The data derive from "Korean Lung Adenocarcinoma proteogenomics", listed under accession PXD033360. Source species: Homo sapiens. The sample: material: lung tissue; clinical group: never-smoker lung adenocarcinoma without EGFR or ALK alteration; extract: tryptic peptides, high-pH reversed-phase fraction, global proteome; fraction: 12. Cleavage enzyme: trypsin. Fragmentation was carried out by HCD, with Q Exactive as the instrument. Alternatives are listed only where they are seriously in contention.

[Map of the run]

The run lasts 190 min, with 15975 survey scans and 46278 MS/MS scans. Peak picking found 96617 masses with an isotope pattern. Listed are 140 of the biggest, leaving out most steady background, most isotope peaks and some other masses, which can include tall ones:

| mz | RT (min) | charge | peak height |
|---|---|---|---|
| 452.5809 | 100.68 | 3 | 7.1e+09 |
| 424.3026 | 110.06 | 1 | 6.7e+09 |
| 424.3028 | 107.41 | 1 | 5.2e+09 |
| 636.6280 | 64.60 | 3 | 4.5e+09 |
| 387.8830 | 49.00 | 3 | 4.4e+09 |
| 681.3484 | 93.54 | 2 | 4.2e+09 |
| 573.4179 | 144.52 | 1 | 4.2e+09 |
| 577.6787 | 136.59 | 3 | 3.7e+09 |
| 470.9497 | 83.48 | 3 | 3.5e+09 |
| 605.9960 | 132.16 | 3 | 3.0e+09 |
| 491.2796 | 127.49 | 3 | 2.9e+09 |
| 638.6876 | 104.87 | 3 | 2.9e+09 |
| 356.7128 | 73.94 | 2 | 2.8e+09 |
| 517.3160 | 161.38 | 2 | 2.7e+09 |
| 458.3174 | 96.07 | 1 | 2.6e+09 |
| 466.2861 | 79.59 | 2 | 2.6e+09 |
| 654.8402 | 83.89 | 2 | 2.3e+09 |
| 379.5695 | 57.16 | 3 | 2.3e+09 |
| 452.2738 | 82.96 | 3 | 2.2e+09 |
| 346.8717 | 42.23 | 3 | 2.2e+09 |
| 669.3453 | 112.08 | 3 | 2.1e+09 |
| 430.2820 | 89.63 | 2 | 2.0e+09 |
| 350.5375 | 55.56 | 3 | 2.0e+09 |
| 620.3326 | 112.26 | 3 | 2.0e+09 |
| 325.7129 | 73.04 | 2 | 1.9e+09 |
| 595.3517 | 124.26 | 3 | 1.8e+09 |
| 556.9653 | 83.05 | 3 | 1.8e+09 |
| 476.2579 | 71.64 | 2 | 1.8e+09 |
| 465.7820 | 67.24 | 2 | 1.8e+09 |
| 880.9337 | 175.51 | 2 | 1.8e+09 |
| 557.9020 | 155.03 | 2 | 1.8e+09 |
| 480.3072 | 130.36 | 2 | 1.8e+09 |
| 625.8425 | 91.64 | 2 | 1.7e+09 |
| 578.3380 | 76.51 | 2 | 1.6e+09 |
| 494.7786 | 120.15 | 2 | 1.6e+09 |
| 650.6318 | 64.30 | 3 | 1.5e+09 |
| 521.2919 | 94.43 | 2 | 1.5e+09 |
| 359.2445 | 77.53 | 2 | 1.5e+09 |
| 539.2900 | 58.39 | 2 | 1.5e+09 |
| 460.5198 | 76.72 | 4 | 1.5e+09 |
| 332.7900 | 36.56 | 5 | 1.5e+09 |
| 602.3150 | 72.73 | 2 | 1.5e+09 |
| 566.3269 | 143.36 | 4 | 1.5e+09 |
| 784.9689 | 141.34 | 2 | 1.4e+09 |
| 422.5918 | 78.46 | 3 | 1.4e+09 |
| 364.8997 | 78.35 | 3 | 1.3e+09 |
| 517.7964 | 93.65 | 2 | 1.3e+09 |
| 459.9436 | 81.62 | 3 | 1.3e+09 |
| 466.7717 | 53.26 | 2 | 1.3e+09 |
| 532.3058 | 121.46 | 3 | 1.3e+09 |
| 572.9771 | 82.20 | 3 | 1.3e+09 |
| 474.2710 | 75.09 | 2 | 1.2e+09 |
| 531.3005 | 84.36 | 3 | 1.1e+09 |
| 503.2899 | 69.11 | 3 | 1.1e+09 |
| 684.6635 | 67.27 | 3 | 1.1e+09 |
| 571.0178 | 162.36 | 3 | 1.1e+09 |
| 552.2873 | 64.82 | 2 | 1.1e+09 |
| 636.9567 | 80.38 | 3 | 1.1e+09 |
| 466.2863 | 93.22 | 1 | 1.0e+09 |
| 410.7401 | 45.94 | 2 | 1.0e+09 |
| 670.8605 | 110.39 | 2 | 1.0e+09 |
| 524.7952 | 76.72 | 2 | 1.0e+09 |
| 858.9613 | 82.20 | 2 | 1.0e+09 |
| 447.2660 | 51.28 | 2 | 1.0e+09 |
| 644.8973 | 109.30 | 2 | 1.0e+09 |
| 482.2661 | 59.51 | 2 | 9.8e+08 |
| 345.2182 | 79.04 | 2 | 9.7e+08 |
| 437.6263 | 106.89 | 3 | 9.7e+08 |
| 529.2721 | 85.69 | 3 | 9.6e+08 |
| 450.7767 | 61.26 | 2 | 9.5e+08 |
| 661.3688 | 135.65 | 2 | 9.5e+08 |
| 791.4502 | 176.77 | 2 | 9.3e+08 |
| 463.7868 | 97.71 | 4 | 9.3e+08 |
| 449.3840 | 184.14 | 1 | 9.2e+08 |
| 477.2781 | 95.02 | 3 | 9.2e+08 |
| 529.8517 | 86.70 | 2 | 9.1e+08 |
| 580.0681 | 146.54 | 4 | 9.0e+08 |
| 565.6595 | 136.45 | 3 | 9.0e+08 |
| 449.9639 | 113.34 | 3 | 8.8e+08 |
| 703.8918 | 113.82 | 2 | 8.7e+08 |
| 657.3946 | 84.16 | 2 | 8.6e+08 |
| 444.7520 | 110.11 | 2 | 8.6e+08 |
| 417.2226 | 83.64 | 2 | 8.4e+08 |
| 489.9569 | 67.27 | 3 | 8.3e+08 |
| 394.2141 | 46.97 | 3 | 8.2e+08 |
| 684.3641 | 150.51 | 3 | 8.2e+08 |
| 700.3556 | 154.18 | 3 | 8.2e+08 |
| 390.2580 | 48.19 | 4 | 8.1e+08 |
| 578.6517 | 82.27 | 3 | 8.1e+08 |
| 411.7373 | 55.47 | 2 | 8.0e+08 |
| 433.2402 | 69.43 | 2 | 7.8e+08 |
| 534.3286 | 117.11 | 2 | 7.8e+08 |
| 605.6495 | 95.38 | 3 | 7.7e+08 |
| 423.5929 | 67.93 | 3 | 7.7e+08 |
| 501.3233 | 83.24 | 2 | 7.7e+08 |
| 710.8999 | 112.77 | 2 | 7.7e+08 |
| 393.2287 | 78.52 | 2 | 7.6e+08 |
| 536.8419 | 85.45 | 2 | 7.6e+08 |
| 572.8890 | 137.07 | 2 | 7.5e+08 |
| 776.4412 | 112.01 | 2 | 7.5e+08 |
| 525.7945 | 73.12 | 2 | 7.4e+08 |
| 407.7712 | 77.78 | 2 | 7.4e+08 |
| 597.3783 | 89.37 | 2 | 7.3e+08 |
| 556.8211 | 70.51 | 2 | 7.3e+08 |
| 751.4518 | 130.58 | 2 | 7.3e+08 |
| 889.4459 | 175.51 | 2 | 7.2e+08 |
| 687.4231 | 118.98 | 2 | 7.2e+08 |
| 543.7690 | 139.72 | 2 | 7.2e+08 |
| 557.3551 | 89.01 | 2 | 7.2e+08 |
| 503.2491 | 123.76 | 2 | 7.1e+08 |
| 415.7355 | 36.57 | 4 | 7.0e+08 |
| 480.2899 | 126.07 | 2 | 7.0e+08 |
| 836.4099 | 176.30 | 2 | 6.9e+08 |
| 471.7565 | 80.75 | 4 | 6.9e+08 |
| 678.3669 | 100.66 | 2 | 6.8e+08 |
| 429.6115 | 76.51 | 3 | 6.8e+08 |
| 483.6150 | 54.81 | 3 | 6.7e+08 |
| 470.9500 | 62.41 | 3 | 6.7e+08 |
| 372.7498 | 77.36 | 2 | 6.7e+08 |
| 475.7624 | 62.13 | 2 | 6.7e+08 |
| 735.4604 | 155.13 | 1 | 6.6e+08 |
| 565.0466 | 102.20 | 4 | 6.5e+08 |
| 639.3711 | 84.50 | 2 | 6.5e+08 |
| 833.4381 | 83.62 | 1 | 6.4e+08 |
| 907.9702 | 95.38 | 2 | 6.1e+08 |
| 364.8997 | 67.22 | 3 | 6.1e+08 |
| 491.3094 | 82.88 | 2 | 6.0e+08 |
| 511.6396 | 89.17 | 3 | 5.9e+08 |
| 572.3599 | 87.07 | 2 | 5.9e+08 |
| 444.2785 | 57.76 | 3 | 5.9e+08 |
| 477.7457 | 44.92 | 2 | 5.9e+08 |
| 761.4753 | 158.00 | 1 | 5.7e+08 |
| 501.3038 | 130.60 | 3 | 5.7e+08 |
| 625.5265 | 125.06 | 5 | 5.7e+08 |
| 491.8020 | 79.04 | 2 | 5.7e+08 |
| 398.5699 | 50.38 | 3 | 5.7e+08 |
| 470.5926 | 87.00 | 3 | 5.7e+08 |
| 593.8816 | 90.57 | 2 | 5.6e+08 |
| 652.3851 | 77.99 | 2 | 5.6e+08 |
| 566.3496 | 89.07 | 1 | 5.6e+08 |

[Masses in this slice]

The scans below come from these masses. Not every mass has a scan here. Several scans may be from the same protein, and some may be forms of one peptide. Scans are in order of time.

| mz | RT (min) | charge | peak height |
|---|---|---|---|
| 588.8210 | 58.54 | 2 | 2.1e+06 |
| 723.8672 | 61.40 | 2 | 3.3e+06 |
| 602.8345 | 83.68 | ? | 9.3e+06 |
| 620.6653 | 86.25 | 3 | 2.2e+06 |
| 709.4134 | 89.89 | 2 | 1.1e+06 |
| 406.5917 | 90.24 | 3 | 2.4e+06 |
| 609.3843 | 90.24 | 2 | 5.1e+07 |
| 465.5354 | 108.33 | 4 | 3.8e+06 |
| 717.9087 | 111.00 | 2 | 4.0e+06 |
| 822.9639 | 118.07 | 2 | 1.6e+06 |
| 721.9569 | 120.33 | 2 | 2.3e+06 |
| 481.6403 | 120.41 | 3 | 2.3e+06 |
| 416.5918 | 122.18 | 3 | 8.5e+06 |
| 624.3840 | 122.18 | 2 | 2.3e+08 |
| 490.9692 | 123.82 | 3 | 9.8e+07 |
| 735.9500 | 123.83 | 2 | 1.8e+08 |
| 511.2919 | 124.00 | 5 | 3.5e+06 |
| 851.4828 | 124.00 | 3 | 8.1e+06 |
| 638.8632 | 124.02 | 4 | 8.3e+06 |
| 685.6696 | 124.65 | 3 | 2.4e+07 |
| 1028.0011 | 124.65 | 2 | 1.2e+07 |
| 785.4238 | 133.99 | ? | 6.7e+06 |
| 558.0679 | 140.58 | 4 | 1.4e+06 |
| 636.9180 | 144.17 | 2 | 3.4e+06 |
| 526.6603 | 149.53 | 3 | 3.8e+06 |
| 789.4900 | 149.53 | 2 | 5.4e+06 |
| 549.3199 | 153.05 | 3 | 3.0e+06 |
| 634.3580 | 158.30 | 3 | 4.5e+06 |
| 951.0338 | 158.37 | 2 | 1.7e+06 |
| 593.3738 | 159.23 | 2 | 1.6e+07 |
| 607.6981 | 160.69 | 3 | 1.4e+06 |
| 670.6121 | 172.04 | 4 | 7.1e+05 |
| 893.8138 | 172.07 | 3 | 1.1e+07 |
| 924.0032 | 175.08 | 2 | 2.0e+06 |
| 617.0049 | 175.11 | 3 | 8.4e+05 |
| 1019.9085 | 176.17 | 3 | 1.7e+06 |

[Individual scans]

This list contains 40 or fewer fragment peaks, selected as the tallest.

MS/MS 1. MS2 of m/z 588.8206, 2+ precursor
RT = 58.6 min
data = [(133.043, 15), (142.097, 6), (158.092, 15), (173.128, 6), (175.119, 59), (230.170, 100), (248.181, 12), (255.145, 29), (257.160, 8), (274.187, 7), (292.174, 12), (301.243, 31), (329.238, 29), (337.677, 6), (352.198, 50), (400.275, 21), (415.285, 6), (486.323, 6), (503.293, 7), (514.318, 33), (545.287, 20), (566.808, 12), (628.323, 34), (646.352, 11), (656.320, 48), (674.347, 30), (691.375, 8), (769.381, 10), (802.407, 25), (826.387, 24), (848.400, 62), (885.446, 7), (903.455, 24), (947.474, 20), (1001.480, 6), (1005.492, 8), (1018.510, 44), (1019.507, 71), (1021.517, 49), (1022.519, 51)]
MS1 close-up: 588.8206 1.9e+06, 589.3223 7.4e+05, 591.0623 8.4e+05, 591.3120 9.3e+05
Fragment matches: y1+ at 175.119; y2+ at 274.187; y4+ at 503.293; y7+ at 848.400; b1+ at 329.238; b2+ at 400.275; b3+ at 514.318; b4+ at 674.347; b5+ at 802.407; b6+ at 903.455; y1-NH3+ at 158.092; y2-NH3+ at 257.160; b6-H2O+ at 885.446; a1+ at 301.243; a3+ at 486.323; a4+ at 646.352; imm C(cam) at 133.043; intact tag at 230.170
Plausible peptides:
1) (tmt)-VANC(cam)QTVR: 99%

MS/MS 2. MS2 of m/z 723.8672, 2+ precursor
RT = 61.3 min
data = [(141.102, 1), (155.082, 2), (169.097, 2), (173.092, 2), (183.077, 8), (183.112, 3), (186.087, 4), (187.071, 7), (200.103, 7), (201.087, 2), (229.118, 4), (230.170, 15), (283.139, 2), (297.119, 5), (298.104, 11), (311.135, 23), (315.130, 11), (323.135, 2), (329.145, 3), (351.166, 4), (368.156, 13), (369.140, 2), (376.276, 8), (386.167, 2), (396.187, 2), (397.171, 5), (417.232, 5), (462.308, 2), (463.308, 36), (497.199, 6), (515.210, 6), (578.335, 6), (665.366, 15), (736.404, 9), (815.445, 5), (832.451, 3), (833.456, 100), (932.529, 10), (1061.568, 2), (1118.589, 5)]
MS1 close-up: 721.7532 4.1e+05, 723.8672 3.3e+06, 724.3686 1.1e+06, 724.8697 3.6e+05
Fragment matches: y1+ at 376.276; y2+ at 463.308; y3+ at 578.335; y4+ at 665.366; y5+ at 736.404; y6+ at 833.456; y6++ at 417.232; y7+ at 932.529; y8+ at 1061.568; y9+ at 1118.589; b2+ at 201.087; b3+ at 329.145; b4+ at 386.167; b5+ at 515.210; y6-H2O+ at 815.445; b2-H2O+ at 183.077; b3-H2O+ at 311.135; b4-H2O+ at 368.156; b4-NH3+ at 369.140; b5-H2O+ at 497.199; a2+ at 173.092; internal PA-CO at 141.102; internal PA at 169.097; internal QG at 186.087; internal GE at 187.071; internal AQ at 200.103; internal EV at 229.118; internal QGE-H2O at 297.119; internal QGE at 315.130; intact tag at 230.170
Plausible peptides:
1) EAQGEVPASDSK(tmt): 99%

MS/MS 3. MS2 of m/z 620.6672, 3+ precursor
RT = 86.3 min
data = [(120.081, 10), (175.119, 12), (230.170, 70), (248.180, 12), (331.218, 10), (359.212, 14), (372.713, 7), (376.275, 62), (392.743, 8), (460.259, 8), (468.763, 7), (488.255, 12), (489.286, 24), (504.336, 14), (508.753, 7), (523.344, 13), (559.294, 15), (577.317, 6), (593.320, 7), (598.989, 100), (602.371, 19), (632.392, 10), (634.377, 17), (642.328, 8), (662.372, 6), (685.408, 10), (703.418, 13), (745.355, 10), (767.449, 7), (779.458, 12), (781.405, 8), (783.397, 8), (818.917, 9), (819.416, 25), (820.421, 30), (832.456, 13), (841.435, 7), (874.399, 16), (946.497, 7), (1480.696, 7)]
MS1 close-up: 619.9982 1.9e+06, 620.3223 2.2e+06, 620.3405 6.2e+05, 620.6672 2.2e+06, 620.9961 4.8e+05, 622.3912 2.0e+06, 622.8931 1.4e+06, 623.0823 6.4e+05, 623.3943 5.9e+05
Fragment matches: y1+ at 376.275; y2+ at 523.344; b1+ at 331.218; b3+ at 489.286; b4+ at 602.371; b5+ at 703.418; b6+ at 832.456; b7+ at 946.497; y3-H2O+ at 634.377; y4-H2O+ at 781.405; b5-H2O+ at 685.408; prec-CH4SO+++ at 598.989; imm F at 120.081; intact tag at 230.170
Plausible peptides:
1) (tmt)-TGTLTENNM(ox)EFK(tmt) isolated at M+1: 85%

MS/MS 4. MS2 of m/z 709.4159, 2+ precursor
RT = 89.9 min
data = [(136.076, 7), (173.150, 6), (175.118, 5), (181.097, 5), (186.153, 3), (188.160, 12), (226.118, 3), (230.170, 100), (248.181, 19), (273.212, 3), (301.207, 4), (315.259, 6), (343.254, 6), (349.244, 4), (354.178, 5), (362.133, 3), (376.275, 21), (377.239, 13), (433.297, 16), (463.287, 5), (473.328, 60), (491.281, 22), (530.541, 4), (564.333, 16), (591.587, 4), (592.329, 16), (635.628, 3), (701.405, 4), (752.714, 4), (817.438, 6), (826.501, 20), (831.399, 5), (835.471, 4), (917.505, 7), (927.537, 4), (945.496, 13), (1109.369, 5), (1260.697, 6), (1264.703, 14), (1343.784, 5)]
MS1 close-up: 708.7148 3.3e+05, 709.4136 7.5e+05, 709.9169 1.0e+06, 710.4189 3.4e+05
Fragment matches: y1+ at 376.275; y2+ at 473.328; y5+ at 826.501; y6+ at 927.537; b1+ at 377.239; b2+ at 491.281; b3+ at 592.329; b5+ at 817.438; b6+ at 945.496; a1+ at 349.244; a2+ at 463.287; a3+ at 564.333; a6+ at 917.505; internal PQ at 226.118; internal PQQ at 354.178; intact tag at 230.170
Plausible peptides:
1) (tmt)-FNTPQQPK(tmt): 99%

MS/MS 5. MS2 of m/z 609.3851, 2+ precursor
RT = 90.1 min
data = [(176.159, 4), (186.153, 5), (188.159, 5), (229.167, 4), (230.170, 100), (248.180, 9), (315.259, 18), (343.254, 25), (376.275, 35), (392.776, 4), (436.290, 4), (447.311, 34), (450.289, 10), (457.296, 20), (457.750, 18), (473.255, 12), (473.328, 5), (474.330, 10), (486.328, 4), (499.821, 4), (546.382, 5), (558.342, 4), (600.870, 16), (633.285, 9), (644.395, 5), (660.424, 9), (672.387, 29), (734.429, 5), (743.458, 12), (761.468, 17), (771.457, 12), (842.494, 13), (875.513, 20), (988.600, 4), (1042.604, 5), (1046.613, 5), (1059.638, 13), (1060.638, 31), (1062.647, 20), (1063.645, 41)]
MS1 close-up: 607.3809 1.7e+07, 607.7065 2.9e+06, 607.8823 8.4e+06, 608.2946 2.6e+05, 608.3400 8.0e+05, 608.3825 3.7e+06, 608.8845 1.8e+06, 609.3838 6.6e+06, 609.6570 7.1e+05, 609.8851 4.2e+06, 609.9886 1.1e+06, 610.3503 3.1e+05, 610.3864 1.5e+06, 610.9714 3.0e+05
Fragment matches: y1+ at 376.275; y2+ at 447.311; y3+ at 546.382; y4+ at 660.424; y5+ at 761.468; y6+ at 875.513; b1+ at 343.254; b2+ at 457.296; b3+ at 558.342; b4+ at 672.387; b5+ at 771.457; b6+ at 842.494; y5-H2O+ at 743.458; a1+ at 315.259; a4+ at 644.395; prec-NH3++ at 600.870; intact tag at 230.170
Plausible peptides:
1) (tmt)-LNTNVAK(tmt): 99%

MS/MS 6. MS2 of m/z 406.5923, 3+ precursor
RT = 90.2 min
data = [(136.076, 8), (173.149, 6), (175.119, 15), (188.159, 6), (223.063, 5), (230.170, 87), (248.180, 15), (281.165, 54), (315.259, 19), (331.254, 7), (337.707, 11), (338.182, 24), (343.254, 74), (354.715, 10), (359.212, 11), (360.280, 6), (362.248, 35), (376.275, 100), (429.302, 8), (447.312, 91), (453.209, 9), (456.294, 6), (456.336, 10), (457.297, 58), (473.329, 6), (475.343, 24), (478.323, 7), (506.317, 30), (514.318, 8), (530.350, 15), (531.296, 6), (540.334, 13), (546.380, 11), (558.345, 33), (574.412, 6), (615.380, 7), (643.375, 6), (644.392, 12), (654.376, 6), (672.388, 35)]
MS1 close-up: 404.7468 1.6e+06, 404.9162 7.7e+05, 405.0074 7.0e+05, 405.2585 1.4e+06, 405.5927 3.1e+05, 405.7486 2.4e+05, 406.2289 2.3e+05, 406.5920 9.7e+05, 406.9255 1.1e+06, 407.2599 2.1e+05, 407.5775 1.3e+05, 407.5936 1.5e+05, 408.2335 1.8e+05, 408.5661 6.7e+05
Same neutral mass as scan 5, at another charge and at about the same time. The peaks in common include that scan's b1+, b2+, b3+, b4+, y1+, y2+ and y3+.
Fragment matches: y1+ at 376.275; y2+ at 447.312; y3+ at 546.380; b1+ at 343.254; b2+ at 457.297; b3+ at 558.345; b4+ at 672.388; b3-H2O+ at 540.334; b4-H2O+ at 654.376; a1+ at 315.259; a2+ at 429.302; a3+ at 530.350; a4+ at 644.392; intact tag at 230.170
Plausible peptides:
1) (tmt)-LNTNVAK(tmt): 98%

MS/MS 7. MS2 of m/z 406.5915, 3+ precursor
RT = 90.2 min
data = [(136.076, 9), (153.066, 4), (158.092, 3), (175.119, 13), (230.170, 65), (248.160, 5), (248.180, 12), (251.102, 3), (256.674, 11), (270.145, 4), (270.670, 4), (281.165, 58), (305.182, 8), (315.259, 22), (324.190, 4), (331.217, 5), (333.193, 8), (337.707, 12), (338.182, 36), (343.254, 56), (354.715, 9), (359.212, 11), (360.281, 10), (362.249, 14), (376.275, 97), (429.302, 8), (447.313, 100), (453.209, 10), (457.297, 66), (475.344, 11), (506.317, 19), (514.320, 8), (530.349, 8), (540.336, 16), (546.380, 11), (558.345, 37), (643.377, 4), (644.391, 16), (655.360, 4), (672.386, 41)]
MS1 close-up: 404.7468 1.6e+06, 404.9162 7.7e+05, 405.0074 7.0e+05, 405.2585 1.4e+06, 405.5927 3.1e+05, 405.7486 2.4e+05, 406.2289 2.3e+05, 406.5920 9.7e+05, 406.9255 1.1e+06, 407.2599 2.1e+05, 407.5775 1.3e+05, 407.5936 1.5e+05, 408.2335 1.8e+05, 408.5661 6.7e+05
Same precursor as scan 6 and at about the same time. The peaks in common include that scan's b1+, b2+, b3+, b4+, y1+, y2+ and y3+.
Fragment matches: y1+ at 376.275; y2+ at 447.313; y3+ at 546.380; b1+ at 343.254; b2+ at 457.297; b3+ at 558.345; b4+ at 672.386; b3-H2O+ at 540.336; b4-NH3+ at 655.360; a1+ at 315.259; a2+ at 429.302; a3+ at 530.349; a4+ at 644.391; intact tag at 230.170
Plausible peptides:
1) (tmt)-LNTNVAK(tmt): 99%

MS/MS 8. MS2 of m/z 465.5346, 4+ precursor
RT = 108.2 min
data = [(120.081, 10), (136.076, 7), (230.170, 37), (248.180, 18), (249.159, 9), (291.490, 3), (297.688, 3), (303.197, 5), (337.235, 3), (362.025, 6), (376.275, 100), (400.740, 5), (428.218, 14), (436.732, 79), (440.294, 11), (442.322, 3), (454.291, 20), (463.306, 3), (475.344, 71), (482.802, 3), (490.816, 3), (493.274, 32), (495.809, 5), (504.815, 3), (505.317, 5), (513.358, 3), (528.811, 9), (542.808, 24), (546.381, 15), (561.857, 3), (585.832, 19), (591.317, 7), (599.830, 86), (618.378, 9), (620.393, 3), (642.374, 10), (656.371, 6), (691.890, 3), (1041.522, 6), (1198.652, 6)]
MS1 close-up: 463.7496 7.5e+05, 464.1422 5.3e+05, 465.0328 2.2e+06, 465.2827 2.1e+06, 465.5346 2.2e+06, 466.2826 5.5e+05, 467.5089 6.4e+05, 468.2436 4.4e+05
Fragment matches: y1+ at 376.275; y2+ at 475.344; y3+ at 546.381; b3++ at 297.688; b5++ at 436.732; b5+++ at 291.490; b6++ at 493.274; b7++ at 542.808; b8+ at 1198.652; b8++ at 599.830; b9++ at 656.371; b10++ at 691.890; b5-NH3++ at 428.218; b8-NH3++ at 591.317; imm Y at 136.076; intact tag at 230.170
Plausible peptides:
1) (tmt)-AHRYDLVNLAVK(tmt) isolated at M+2: 99%

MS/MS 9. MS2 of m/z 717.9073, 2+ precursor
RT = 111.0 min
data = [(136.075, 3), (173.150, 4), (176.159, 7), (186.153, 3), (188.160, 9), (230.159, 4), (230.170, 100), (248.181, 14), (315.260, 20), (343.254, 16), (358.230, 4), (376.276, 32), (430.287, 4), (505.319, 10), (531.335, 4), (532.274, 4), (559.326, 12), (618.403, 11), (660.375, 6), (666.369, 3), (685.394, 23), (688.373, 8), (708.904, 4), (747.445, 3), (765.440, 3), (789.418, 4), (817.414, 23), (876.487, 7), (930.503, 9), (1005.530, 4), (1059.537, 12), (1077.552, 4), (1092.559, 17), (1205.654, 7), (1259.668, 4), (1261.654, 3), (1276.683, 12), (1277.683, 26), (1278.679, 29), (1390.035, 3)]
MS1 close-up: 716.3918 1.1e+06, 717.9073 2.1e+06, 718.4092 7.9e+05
Fragment matches: y1+ at 376.276; y2+ at 505.319; y3+ at 618.403; y4+ at 747.445; y5+ at 876.487; y6+ at 1005.530; y7+ at 1092.559; b1+ at 343.254; b2+ at 430.287; b3+ at 559.326; b4+ at 688.373; b5+ at 817.414; b6+ at 930.503; b7+ at 1059.537; a1+ at 315.260; a3+ at 531.335; a4+ at 660.375; a5+ at 789.418; prec-H2O++ at 708.904; intact tag at 230.170
Plausible peptides:
1) (tmt)-LSEEEIEK(tmt): 50%
2) (tmt)-LSEEELEK(tmt): 50%
Mass alone cannot separate the I and L versions.

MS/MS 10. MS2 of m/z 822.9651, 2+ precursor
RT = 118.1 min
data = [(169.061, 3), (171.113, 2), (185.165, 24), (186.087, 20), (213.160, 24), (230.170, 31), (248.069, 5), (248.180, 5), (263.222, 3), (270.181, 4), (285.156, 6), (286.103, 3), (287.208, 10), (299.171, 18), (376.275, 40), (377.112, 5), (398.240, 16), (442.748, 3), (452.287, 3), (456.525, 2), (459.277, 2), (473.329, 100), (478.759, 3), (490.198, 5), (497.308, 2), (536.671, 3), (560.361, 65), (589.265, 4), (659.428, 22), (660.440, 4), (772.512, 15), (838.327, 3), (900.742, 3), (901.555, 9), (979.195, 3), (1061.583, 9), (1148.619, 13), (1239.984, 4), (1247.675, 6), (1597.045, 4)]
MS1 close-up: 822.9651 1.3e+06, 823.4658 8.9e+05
Fragment matches: y1+ at 376.275; y2+ at 473.329; y3+ at 560.361; y4+ at 659.428; y5+ at 772.512; y6+ at 901.555; y7+ at 1061.583; y8+ at 1148.619; y9+ at 1247.675; b2+ at 213.160; b3+ at 270.181; b4+ at 398.240; b5+ at 497.308; a2+ at 185.165; internal LG at 171.113; internal GQ at 186.087; internal SC(cam) at 248.069; internal GQV at 285.156; internal LGQ at 299.171; internal SC(cam)E at 377.112; internal SC(cam)EL at 490.198; intact tag at 230.170
Plausible peptides:
1) VLGQVSC(cam)ELVSPK(tmt): 99%

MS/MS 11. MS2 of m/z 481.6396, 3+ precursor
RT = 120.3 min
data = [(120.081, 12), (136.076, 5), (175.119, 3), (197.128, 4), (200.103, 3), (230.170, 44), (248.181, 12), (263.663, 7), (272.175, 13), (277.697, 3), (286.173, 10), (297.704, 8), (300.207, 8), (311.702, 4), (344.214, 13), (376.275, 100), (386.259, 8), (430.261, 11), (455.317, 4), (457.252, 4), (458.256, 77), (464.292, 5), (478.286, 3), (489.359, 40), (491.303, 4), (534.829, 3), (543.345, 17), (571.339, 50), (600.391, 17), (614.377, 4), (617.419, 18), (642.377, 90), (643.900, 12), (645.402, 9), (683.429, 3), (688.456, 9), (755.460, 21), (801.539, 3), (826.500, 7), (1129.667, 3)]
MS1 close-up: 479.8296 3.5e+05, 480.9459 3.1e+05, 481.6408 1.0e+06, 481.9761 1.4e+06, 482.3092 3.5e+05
Fragment matches: y1+ at 376.275; y2+ at 489.359; y3+ at 617.419; y4+ at 688.456; y5+ at 801.539; b1+ at 344.214; b2+ at 458.256; b3+ at 571.339; b4+ at 642.377; b5+ at 755.460; b6+ at 826.500; y3-NH3+ at 600.391; a2+ at 430.261; a3+ at 543.345; internal AQ at 200.103; intact tag at 230.170
Plausible peptides:
1) (tmt)-NNIALAQIK(tmt): 99%

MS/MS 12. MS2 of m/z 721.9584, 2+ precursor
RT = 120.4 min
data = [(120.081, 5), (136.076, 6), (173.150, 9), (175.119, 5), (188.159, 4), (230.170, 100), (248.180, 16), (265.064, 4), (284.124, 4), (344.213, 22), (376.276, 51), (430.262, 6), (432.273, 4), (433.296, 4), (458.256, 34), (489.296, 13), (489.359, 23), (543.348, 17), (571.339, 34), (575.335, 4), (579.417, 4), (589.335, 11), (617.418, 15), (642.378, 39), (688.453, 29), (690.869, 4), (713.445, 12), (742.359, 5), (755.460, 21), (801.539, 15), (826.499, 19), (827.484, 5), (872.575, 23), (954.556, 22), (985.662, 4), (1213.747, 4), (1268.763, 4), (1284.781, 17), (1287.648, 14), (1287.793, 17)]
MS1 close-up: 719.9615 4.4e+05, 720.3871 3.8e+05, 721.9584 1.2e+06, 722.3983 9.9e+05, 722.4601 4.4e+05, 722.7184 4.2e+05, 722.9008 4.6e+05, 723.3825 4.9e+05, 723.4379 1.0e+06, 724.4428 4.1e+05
The same neutral mass as scan 11, in a different charge state and at about the same time. Shared peaks include scan 11's b4+, b5+, b6+, y1+, y2+, y3+, y4+ and y5+.
Fragment matches: y1+ at 376.276; y2+ at 489.359; y3+ at 617.418; y4+ at 688.453; y5+ at 801.539; y6+ at 872.575; y7+ at 985.662; b1+ at 344.213; b2+ at 458.256; b3+ at 571.339; b4+ at 642.378; b5+ at 755.460; b6+ at 826.499; b7+ at 954.556; a2+ at 430.262; a3+ at 543.348; prec-NH3++ at 713.445; intact tag at 230.170
Plausible peptides:
1) (tmt)-NNIALAQIK(tmt): 99%

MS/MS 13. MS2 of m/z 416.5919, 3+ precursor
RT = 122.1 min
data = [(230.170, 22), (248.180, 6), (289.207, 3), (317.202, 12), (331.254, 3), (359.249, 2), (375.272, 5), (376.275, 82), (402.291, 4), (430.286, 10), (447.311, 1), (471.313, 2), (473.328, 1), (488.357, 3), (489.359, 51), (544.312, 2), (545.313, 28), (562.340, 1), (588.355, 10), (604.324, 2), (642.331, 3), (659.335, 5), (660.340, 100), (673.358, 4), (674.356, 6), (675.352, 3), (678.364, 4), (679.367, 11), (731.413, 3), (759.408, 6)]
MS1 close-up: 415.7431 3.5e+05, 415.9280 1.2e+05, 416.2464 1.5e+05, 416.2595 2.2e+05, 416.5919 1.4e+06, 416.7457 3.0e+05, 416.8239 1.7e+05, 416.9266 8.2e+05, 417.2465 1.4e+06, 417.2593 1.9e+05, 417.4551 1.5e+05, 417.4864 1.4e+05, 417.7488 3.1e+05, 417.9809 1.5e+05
Fragment matches: y1+ at 376.275; y2+ at 489.359; b1+ at 317.202; b2+ at 430.286; b3+ at 545.313; b4+ at 660.340; b5+ at 759.408; y1-NH3+ at 359.249; b4-H2O+ at 642.331; a1+ at 289.207; a2+ at 402.291; a5+ at 731.413; intact tag at 230.170
Plausible peptides:
1) (tmt)-SLDDVIK(tmt): 98%

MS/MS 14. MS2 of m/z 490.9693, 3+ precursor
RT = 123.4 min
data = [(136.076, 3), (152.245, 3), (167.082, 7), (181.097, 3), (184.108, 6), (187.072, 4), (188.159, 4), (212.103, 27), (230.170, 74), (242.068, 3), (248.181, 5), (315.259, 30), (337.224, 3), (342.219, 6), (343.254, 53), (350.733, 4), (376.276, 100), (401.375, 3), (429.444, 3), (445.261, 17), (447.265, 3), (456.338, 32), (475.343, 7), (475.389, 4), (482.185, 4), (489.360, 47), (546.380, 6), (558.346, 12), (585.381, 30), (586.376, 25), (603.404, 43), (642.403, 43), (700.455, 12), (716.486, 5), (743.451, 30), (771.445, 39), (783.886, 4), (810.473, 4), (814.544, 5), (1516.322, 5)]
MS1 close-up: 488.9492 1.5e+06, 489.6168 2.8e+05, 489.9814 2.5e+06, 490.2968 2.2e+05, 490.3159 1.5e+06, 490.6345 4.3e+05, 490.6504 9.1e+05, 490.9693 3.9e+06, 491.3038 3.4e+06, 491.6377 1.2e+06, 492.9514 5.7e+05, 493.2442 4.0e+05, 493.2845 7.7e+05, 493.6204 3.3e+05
Fragment matches: y1+ at 376.276; y2+ at 489.360; y3+ at 603.404; y4+ at 700.455; y4++ at 350.733; b1+ at 343.254; b2+ at 456.338; b3+ at 585.381; b4+ at 642.403; b5+ at 771.445; y3-NH3+ at 586.376; y4-NH3++ at 342.219; a1+ at 315.259; a5+ at 743.451; internal PN-CO at 184.108; internal EG at 187.072; internal PN at 212.103; intact tag at 230.170
Plausible peptides:
1) (tmt)-IIEGEPNLK(tmt): 99%

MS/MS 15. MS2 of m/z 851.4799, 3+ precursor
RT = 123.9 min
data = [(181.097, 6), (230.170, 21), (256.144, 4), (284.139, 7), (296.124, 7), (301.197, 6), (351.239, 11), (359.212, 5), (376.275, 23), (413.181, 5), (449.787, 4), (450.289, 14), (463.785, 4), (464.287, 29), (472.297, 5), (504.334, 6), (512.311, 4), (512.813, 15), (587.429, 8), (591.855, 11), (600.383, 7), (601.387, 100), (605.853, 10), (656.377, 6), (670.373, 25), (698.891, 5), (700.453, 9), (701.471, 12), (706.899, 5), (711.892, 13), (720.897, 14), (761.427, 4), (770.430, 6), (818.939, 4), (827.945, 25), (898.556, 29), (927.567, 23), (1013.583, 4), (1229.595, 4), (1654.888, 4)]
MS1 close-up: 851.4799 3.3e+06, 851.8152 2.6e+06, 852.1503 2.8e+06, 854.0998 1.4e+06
Fragment matches: y1+ at 376.275; y2+ at 504.334; y3+ at 601.387; y3++ at 301.197; y4+ at 700.453; y6+ at 898.556; y6++ at 449.787; y7+ at 1013.583; b1+ at 587.429; b2+ at 701.471; b2++ at 351.239; b4+ at 927.567; b4++ at 464.287; b5++ at 512.813; b6++ at 605.853; b7++ at 670.373; b8++ at 720.897; b9++ at 770.430; b10+ at 1654.888; b10++ at 827.945; b8-H2O++ at 711.892; b9-H2O++ at 761.427; b10-H2O++ at 818.939; internal PW-CO at 256.144; internal PW at 284.139; internal EPW at 413.181; intact tag at 230.170
Plausible peptides:
1) (tmt)-K(tmt)NPEPWETVDPTVPQK(tmt): 99%

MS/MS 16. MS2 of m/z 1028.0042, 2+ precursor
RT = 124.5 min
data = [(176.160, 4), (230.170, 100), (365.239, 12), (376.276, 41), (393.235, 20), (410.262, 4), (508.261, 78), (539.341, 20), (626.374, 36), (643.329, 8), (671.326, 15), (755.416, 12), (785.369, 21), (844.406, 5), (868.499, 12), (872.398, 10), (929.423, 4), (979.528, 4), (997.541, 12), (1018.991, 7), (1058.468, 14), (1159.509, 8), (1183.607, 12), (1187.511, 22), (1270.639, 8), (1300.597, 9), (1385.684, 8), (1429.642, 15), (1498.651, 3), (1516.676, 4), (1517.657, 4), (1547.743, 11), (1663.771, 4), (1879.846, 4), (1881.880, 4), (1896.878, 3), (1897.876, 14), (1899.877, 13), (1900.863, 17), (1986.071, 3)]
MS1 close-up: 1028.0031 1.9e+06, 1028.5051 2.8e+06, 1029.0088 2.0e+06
Fragment matches: y1+ at 376.276; y2+ at 539.341; y3+ at 626.374; y4+ at 755.416; y5+ at 868.499; y6+ at 997.541; y8+ at 1183.607; y9+ at 1270.639; y11+ at 1547.743; b1+ at 393.235; b2+ at 508.261; b3+ at 671.326; b4+ at 785.369; b5+ at 872.398; b6+ at 929.423; b7+ at 1058.468; b8+ at 1187.511; b9+ at 1300.597; b10+ at 1429.642; b11+ at 1516.676; y6-H2O+ at 979.528; b11-H2O+ at 1498.651; a1+ at 365.239; a3+ at 643.329; a5+ at 844.406; a8+ at 1159.509; prec-H2O++ at 1018.991; intact tag at 230.170
Plausible peptides:
1) (tmt)-YDYNSGEELESYK(tmt): 99%

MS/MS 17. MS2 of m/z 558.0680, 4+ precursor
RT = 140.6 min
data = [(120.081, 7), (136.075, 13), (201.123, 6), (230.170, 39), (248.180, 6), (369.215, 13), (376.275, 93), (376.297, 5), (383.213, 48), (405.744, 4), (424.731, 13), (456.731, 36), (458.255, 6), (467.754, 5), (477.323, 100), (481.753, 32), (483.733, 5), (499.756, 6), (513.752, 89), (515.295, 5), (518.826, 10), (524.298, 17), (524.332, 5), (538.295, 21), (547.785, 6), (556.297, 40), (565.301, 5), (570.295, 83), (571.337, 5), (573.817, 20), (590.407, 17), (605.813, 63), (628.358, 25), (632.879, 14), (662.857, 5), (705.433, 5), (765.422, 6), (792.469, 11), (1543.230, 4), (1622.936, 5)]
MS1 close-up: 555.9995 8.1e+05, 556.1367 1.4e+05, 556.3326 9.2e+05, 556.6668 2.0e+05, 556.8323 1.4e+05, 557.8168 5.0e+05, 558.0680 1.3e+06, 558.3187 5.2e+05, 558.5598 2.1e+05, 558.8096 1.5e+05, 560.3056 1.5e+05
Fragment matches: -
Plausible peptides: none found

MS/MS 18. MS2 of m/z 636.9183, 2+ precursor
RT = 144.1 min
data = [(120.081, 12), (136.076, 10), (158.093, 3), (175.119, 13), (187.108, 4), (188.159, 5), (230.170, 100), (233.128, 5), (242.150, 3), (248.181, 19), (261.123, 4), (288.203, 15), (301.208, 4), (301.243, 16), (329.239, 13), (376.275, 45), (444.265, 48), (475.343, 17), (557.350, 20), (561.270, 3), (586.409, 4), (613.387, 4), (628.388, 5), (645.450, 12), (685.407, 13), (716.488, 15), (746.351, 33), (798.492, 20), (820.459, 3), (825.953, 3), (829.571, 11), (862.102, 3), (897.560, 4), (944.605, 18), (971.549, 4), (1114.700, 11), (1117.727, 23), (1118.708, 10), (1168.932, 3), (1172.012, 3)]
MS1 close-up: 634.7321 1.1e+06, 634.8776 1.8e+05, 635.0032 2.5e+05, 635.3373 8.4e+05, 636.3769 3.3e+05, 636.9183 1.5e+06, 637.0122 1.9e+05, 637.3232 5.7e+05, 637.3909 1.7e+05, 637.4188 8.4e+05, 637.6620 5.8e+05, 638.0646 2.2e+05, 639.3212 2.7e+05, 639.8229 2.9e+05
Fragment matches: y1+ at 376.275; y2+ at 475.343; y4+ at 645.450; y5+ at 716.488; y6+ at 829.571; y7+ at 944.605; b1+ at 329.239; b2+ at 444.265; b3+ at 557.350; b4+ at 628.388; b5+ at 685.407; b6+ at 798.492; b7+ at 897.560; a1+ at 301.243; internal IAG at 242.150; intact tag at 230.170
Plausible peptides:
1) (tmt)-VDIAGLVK(tmt): 99%

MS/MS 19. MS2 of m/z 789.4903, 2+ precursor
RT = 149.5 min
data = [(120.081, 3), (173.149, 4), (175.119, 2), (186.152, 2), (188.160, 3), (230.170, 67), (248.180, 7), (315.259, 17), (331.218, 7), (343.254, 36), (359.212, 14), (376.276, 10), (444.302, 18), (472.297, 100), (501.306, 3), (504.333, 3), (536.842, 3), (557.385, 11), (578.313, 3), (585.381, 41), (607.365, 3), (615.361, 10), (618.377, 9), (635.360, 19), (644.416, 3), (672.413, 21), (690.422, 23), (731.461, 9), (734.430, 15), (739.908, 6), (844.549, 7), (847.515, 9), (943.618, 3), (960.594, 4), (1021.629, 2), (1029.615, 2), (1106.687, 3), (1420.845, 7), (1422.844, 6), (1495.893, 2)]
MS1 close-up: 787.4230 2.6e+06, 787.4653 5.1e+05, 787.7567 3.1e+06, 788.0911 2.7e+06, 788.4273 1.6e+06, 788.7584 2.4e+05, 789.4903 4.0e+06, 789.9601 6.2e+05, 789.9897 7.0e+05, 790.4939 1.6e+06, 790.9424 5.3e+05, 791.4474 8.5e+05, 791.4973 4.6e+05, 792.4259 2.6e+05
Fragment matches: y1+ at 376.276; y2+ at 504.333; y3+ at 618.377; y4+ at 731.461; y5+ at 844.549; y6+ at 943.618; y7+ at 1106.687; b1+ at 359.212; b2+ at 472.297; b3+ at 635.360; b4+ at 734.430; b5+ at 847.515; b6+ at 960.594; a1+ at 331.218; a2+ at 444.302; a3+ at 607.365; intact tag at 230.170
Plausible peptides:
1) (tmt)-ELYVILNQK(tmt): 99%

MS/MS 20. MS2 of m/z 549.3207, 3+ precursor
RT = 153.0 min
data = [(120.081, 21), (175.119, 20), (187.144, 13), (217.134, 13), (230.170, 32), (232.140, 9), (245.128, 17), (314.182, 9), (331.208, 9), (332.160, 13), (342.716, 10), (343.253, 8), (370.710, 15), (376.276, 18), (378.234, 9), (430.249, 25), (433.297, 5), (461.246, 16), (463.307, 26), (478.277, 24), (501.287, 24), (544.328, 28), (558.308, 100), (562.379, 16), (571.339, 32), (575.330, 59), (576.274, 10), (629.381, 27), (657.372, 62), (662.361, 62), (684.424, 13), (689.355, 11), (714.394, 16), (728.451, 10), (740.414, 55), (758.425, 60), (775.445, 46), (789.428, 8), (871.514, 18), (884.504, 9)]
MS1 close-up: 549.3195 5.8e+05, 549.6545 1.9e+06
Fragment matches: y1+ at 175.119; y2+ at 232.140; y3+ at 331.208; y4+ at 478.277; y5+ at 575.330; y6+ at 662.361; y7+ at 775.445; b2+ at 430.249; b3+ at 501.287; b4+ at 558.308; b5+ at 657.372; b6+ at 758.425; b7+ at 871.514; y3-NH3+ at 314.182; y4-NH3+ at 461.246; b6-H2O+ at 740.414; a5+ at 629.381; internal PF-CO at 217.134; internal PF at 245.128; internal SPF at 332.160; imm F at 120.081; intact tag at 230.170
Plausible peptides:
1) (tmt)-AEAGVTLISPFVGR: 99%

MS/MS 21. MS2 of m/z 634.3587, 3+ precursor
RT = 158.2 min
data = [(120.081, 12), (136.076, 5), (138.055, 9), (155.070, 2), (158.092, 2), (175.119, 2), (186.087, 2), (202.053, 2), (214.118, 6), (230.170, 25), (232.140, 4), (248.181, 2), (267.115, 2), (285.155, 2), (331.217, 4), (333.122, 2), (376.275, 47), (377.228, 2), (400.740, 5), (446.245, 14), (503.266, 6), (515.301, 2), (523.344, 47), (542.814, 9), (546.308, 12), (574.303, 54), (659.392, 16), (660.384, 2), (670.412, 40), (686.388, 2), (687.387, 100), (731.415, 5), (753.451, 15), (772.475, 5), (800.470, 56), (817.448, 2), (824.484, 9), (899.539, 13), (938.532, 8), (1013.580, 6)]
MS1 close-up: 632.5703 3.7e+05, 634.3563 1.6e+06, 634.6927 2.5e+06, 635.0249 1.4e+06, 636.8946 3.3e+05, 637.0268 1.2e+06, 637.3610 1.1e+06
Fragment matches: y1+ at 376.275; y2+ at 523.344; y3+ at 670.412; y4+ at 817.448; b1+ at 331.217; b2+ at 446.245; b3+ at 503.266; b4+ at 574.303; b5+ at 687.387; b6+ at 800.470; b7+ at 899.539; b8+ at 1013.580; y4-CH4SO+ at 753.451; y5-CH4SO+ at 824.484; y6-CH4SO+ at 938.532; a4+ at 546.308; a5+ at 659.392; a6+ at 772.475; internal NA-CO at 158.092; internal NA at 186.087; internal VN at 214.118; internal VNA at 285.155; internal NAM(ox) at 333.122; imm F at 120.081; intact tag at 230.170
Plausible peptides:
1) (tmt)-TDGALLVNAM(ox)FFK(tmt): 99%

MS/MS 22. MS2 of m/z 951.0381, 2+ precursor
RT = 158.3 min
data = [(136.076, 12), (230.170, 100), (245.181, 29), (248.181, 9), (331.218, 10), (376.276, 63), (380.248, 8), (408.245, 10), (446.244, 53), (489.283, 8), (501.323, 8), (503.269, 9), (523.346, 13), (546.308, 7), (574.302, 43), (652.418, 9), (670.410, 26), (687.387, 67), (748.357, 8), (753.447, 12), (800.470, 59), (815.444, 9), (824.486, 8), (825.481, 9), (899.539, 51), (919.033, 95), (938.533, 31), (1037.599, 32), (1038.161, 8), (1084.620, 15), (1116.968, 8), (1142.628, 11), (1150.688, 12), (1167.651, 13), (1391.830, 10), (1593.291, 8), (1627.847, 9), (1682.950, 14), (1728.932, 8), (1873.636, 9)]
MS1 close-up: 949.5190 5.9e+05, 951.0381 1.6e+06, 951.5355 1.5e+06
Same neutral mass as scan 21, at another charge and at about the same time. Recurring here: that scan's b3+, b4+, b5+, b6+, b7+, y1+, y2+ and y3+.
Fragment matches: y1+ at 376.276; y2+ at 523.346; y3+ at 670.410; b1+ at 331.218; b2+ at 446.244; b3+ at 503.269; b4+ at 574.302; b5+ at 687.387; b6+ at 800.470; b7+ at 899.539; b9+ at 1084.620; y4-CH4SO+ at 753.447; y5-CH4SO+ at 824.486; y6-CH4SO+ at 938.533; y7-CH4SO+ at 1037.599; y8-CH4SO+ at 1150.688; y11-CH4SO+ at 1391.830; b10-CH4SO+ at 1167.651; a4+ at 546.308; prec-CH4SO++ at 919.033; intact tag at 230.170
Plausible peptides:
1) (tmt)-TDGALLVNAM(ox)FFK(tmt): 99%

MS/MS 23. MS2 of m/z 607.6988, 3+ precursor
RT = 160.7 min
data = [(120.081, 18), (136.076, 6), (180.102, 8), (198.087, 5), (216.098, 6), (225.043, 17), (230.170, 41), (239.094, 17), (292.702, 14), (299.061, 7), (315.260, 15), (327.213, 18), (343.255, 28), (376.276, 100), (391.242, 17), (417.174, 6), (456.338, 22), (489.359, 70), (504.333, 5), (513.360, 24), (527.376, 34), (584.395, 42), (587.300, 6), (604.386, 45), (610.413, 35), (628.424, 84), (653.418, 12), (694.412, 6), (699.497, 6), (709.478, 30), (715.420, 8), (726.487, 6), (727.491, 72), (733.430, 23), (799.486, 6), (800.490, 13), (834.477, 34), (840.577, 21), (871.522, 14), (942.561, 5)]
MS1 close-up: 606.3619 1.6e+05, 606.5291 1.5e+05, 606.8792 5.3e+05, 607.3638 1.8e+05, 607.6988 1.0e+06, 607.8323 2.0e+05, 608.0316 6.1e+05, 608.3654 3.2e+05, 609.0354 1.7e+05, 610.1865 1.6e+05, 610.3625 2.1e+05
Fragment matches: y1+ at 376.276; y2+ at 489.359; y3+ at 604.386; y4+ at 733.430; y5+ at 834.477; b1+ at 343.255; b2+ at 456.338; b3+ at 527.376; b4+ at 628.424; b5+ at 727.491; b6+ at 840.577; y4-H2O+ at 715.420; b4-H2O+ at 610.413; b5-H2O+ at 709.478; a1+ at 315.260; a5+ at 699.497; intact tag at 230.170
Plausible peptides:
1) (tmt)-IIATVLM(ox)TEDIK(tmt): 99%

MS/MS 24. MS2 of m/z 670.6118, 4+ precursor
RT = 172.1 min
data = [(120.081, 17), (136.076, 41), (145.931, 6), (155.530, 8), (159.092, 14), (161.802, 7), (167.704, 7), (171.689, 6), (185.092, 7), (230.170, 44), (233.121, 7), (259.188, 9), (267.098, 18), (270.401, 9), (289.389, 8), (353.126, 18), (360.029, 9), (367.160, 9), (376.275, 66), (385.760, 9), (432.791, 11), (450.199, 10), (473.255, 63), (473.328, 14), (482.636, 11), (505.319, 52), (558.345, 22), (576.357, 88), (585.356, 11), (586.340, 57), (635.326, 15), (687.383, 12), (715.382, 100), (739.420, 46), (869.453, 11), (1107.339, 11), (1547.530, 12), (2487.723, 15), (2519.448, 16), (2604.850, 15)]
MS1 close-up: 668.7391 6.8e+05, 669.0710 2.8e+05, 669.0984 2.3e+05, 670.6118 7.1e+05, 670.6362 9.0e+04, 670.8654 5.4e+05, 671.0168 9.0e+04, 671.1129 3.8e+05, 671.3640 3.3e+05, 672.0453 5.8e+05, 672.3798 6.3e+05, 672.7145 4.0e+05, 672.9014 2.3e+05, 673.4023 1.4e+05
Fragment matches: y1+ at 376.275; y2+ at 505.319; y3+ at 576.357; y4+ at 739.420; b3+ at 473.255; b4+ at 586.340; b5+ at 715.382; b7+ at 869.453; y3-H2O+ at 558.345; a5+ at 687.383; internal PGPD at 367.160; imm Y at 136.076; intact tag at 230.170
Plausible peptides:
1) (tmt)-DAGIEPGPDTYLALLNAYAEK(tmt): 90%

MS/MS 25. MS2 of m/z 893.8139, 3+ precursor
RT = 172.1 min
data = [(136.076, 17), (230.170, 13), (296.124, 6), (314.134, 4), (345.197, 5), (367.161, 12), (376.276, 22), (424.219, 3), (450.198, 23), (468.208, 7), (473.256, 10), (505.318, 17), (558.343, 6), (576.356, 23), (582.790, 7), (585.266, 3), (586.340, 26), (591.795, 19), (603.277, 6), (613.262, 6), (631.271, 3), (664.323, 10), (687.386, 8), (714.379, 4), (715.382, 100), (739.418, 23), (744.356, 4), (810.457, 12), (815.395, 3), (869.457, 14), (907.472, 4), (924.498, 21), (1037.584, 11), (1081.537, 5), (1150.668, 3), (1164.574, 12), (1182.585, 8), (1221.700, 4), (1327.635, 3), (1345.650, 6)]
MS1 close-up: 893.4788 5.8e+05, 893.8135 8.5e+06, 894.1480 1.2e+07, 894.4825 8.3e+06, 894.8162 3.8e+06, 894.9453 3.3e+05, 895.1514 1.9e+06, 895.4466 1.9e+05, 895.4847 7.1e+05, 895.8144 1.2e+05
The same neutral mass as scan 24, at another charge and at about the same time. Recurring here: that scan's b3+, b4+, b5+, b7+, y1+, y2+, y3+ and y4+.
Fragment matches: y1+ at 376.276; y2+ at 505.318; y3+ at 576.356; y4+ at 739.418; y5+ at 810.457; y6+ at 924.498; y7+ at 1037.584; y8+ at 1150.668; y9+ at 1221.700; b1+ at 345.197; b3+ at 473.256; b4+ at 586.340; b5+ at 715.382; b7+ at 869.457; b9+ at 1081.537; b10+ at 1182.585; b11+ at 1345.650; y3-H2O+ at 558.343; y6-NH3+ at 907.472; b10-H2O+ at 1164.574; b11-H2O+ at 1327.635; a5+ at 687.386; internal PDT-H2O at 296.124; internal PDT at 314.134; internal PGPD at 367.161; internal PGPDT at 468.208; internal PGPDTY at 631.271; imm Y at 136.076; intact tag at 230.170
Plausible peptides:
1) (tmt)-DAGIEPGPDTYLALLNAYAEK(tmt): 99%

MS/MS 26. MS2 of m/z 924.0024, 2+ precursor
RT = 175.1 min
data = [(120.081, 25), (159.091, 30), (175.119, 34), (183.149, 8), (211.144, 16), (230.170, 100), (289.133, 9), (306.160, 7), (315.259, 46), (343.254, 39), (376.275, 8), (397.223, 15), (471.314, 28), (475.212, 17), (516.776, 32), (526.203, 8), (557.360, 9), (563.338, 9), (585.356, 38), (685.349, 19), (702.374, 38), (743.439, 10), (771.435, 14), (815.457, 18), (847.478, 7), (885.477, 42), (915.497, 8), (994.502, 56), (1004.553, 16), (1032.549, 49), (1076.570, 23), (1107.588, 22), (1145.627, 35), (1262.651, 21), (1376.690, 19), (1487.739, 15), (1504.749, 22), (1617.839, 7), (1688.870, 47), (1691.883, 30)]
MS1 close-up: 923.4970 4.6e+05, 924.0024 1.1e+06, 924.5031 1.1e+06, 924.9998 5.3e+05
Fragment matches: y1+ at 175.119; y2+ at 306.160; y5+ at 702.374; y6+ at 815.457; y8+ at 1076.570; y9+ at 1262.651; y10+ at 1376.690; y11+ at 1504.749; b1+ at 343.254; b2+ at 471.314; b3+ at 585.356; b4+ at 771.435; b5+ at 885.477; b6+ at 1032.549; b7+ at 1145.627; y2-NH3+ at 289.133; y3-NH3+ at 475.212; y5-NH3+ at 685.349; a1+ at 315.259; a3+ at 557.360; a4+ at 743.439; a6+ at 1004.553; prec-NH3++ at 915.497; internal LP-CO at 183.149; internal LP at 211.144; internal PLW at 397.223; imm F at 120.081; imm W at 159.091; intact tag at 230.170
Plausible peptides:
1) (tmt)-LQNWNFLPLWMR: 99%

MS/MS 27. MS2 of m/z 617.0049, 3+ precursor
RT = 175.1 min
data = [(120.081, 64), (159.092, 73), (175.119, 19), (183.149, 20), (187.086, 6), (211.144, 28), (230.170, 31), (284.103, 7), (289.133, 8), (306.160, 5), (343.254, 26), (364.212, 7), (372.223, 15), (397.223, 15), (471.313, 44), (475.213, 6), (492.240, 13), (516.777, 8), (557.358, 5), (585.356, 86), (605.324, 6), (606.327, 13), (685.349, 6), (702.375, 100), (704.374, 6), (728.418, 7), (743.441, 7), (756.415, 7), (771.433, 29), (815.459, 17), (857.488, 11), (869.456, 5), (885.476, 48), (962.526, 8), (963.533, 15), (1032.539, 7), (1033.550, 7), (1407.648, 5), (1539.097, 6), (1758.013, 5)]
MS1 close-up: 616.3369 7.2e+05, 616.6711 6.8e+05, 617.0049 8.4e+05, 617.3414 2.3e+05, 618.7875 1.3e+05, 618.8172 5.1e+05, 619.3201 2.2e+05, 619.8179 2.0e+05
Fragment matches: y1+ at 175.119; y2+ at 306.160; y3+ at 492.240; y4+ at 605.324; y5+ at 702.375; y6+ at 815.459; y7+ at 962.526; b1+ at 343.254; b2+ at 471.313; b3+ at 585.356; b4+ at 771.433; b5+ at 885.476; b6+ at 1032.539; y2-NH3+ at 289.133; y3-NH3+ at 475.213; y5-NH3+ at 685.349; a3+ at 557.358; a4+ at 743.441; a5+ at 857.488; internal LP-CO at 183.149; internal LP at 211.144; internal PLW at 397.223; imm F at 120.081; imm W at 159.092; intact tag at 230.170; y4+ 13C at 606.327; y7+ 13C at 963.533; b6+ 13C at 1033.550
Plausible peptides:
1) (tmt)-LQNWNFLPLWMR isolated at M+2: 99%

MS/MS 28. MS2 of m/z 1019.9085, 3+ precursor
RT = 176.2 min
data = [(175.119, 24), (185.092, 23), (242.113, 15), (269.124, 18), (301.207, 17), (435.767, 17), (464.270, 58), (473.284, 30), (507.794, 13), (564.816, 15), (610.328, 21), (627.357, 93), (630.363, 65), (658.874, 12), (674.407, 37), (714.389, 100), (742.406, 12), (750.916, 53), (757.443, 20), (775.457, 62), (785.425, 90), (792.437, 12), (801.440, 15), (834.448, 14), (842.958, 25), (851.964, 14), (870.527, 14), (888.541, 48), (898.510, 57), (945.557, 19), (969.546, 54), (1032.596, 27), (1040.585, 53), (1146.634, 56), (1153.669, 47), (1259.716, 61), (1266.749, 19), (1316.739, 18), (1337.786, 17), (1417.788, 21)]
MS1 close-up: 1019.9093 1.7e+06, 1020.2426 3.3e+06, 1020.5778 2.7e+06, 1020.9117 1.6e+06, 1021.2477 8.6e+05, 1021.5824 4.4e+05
Fragment matches: y1+ at 175.119; y4+ at 473.284; y6+ at 627.357; y7+ at 714.389; y8+ at 785.425; y9+ at 898.510; y10+ at 969.546; y11+ at 1040.585; y12+ at 1153.669; y13+ at 1266.749; y14+ at 1337.786; b1+ at 301.207; b2+ at 464.270; b4+ at 674.407; b5+ at 775.457; b6+ at 888.541; b7+ at 945.557; b8+ at 1032.596; b9+ at 1146.634; b10+ at 1259.716; b11+ at 1316.739; b12+ at 1417.788; y6-NH3+ at 610.328; b5-H2O+ at 757.443; b6-H2O+ at 870.527; internal SP at 185.092; internal SPG at 242.113; internal PGN at 269.124
Plausible peptides:
1) (tmt)-AYPLTLGSNIGTTTTAILAALASPGNALR: 99%

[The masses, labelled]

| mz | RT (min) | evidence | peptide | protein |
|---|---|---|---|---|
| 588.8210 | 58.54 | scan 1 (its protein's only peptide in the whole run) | (tmt)-VANC(cam)QTVR | TRRAP (rests on one peptide) |
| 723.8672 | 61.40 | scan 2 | EAQGEVPASDSK(tmt) | SLC34A2 |
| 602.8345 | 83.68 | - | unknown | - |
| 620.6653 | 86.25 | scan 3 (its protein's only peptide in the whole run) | (tmt)-TGTLTENNM(ox)EFK(tmt) isolated at M+1 | ATP11A (rests on one peptide) |
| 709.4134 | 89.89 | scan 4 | (tmt)-FNTPQQPK(tmt) | OLA1 |
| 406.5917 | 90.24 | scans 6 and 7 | (tmt)-LNTNVAK(tmt) | ALPL |
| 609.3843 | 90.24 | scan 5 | (tmt)-LNTNVAK(tmt) | ALPL |
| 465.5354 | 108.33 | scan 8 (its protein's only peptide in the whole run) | (tmt)-AHRYDLVNLAVK(tmt) isolated at M+2 | STEAP3 (rests on one peptide) |
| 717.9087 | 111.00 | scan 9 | (tmt)-LSEEEIEK(tmt) (I or L uncertain) | EIF4G1 (or a close relative) |
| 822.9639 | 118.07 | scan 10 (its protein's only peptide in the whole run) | VLGQVSC(cam)ELVSPK(tmt) | EXOSC9 (rests on one peptide) |
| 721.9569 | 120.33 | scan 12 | (tmt)-NNIALAQIK(tmt) | LRPPRC |
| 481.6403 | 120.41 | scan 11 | (tmt)-NNIALAQIK(tmt) | LRPPRC |
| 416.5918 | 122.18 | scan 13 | (tmt)-SLDDVIK(tmt) | ALDH1A1 |
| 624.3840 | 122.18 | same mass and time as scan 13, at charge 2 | (tmt)-SLDDVIK(tmt) | ALDH1A1 |
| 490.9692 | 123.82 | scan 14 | (tmt)-IIEGEPNLK(tmt) | PIGR |
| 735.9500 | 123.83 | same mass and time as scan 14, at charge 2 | (tmt)-IIEGEPNLK(tmt) | PIGR |
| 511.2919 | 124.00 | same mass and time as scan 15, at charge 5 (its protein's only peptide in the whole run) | (tmt)-K(tmt)NPEPWETVDPTVPQK(tmt) | NMES1 (rests on one peptide) |
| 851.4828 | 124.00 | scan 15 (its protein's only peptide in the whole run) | (tmt)-K(tmt)NPEPWETVDPTVPQK(tmt) | NMES1 (rests on one peptide) |
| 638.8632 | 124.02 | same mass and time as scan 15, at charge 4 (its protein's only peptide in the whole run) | (tmt)-K(tmt)NPEPWETVDPTVPQK(tmt) | NMES1 (rests on one peptide) |
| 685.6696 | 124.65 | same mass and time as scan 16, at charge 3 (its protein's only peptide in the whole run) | (tmt)-YDYNSGEELESYK(tmt) | STRAP (rests on one peptide) |
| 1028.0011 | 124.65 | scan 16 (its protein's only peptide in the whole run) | (tmt)-YDYNSGEELESYK(tmt) | STRAP (rests on one peptide) |
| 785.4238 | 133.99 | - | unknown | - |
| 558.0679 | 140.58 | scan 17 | unknown | - |
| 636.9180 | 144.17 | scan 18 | (tmt)-VDIAGLVK(tmt) | OLA1 |
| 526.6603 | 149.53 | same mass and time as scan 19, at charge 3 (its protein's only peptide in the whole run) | (tmt)-ELYVILNQK(tmt) | CCZ1 (rests on one peptide) |
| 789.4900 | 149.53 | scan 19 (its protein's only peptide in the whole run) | (tmt)-ELYVILNQK(tmt) | CCZ1 (rests on one peptide) |
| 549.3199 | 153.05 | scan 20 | (tmt)-AEAGVTLISPFVGR | TALDO1 |
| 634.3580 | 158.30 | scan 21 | (tmt)-TDGALLVNAM(ox)FFK(tmt) | SERPINH1 |
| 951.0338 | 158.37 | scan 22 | (tmt)-TDGALLVNAM(ox)FFK(tmt) | SERPINH1 |
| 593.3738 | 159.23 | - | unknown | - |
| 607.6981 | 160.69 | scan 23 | (tmt)-IIATVLM(ox)TEDIK(tmt) | EIF4G1 |
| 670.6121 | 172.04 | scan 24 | (tmt)-DAGIEPGPDTYLALLNAYAEK(tmt) | LRPPRC |
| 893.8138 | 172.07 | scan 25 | (tmt)-DAGIEPGPDTYLALLNAYAEK(tmt) | LRPPRC |
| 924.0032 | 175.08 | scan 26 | (tmt)-LQNWNFLPLWMR | SLC34A2 |
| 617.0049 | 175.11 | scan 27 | (tmt)-LQNWNFLPLWMR isolated at M+2 | SLC34A2 |
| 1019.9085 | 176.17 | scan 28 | (tmt)-AYPLTLGSNIGTTTTAILAALASPGNALR | SLC34A2 |

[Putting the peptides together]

- Scans 2, 26, 27 and 28: 3 peptides of Sodium-dependent phosphate transport protein 2B (SLC34A2, O95436). These scans cover residues 454-482, 587-598 and 673-684 of its 690 residues.
- Scans 4 and 18: 2 peptides of Obg-like ATPase 1 (OLA1, Q9NTK5). These scans cover residues 91-98 and 387-394 of its 396 residues.
- Scans 9 and 23: 2 peptides of Eukaryotic translation initiation factor 4 gamma 1 (EIF4G1, Q04637). These scans cover residues 715-726 and 1237-1244 of its 1599 residues. 1 of the peptides could also come from a close relative.
- Scans 11, 12, 24 and 25: 2 peptides of Leucine-rich PPR motif-containing protein, mitochondrial (LRPPRC, P42704). These scans cover residues 260-280 and 1181-1189 of its 1394 residues.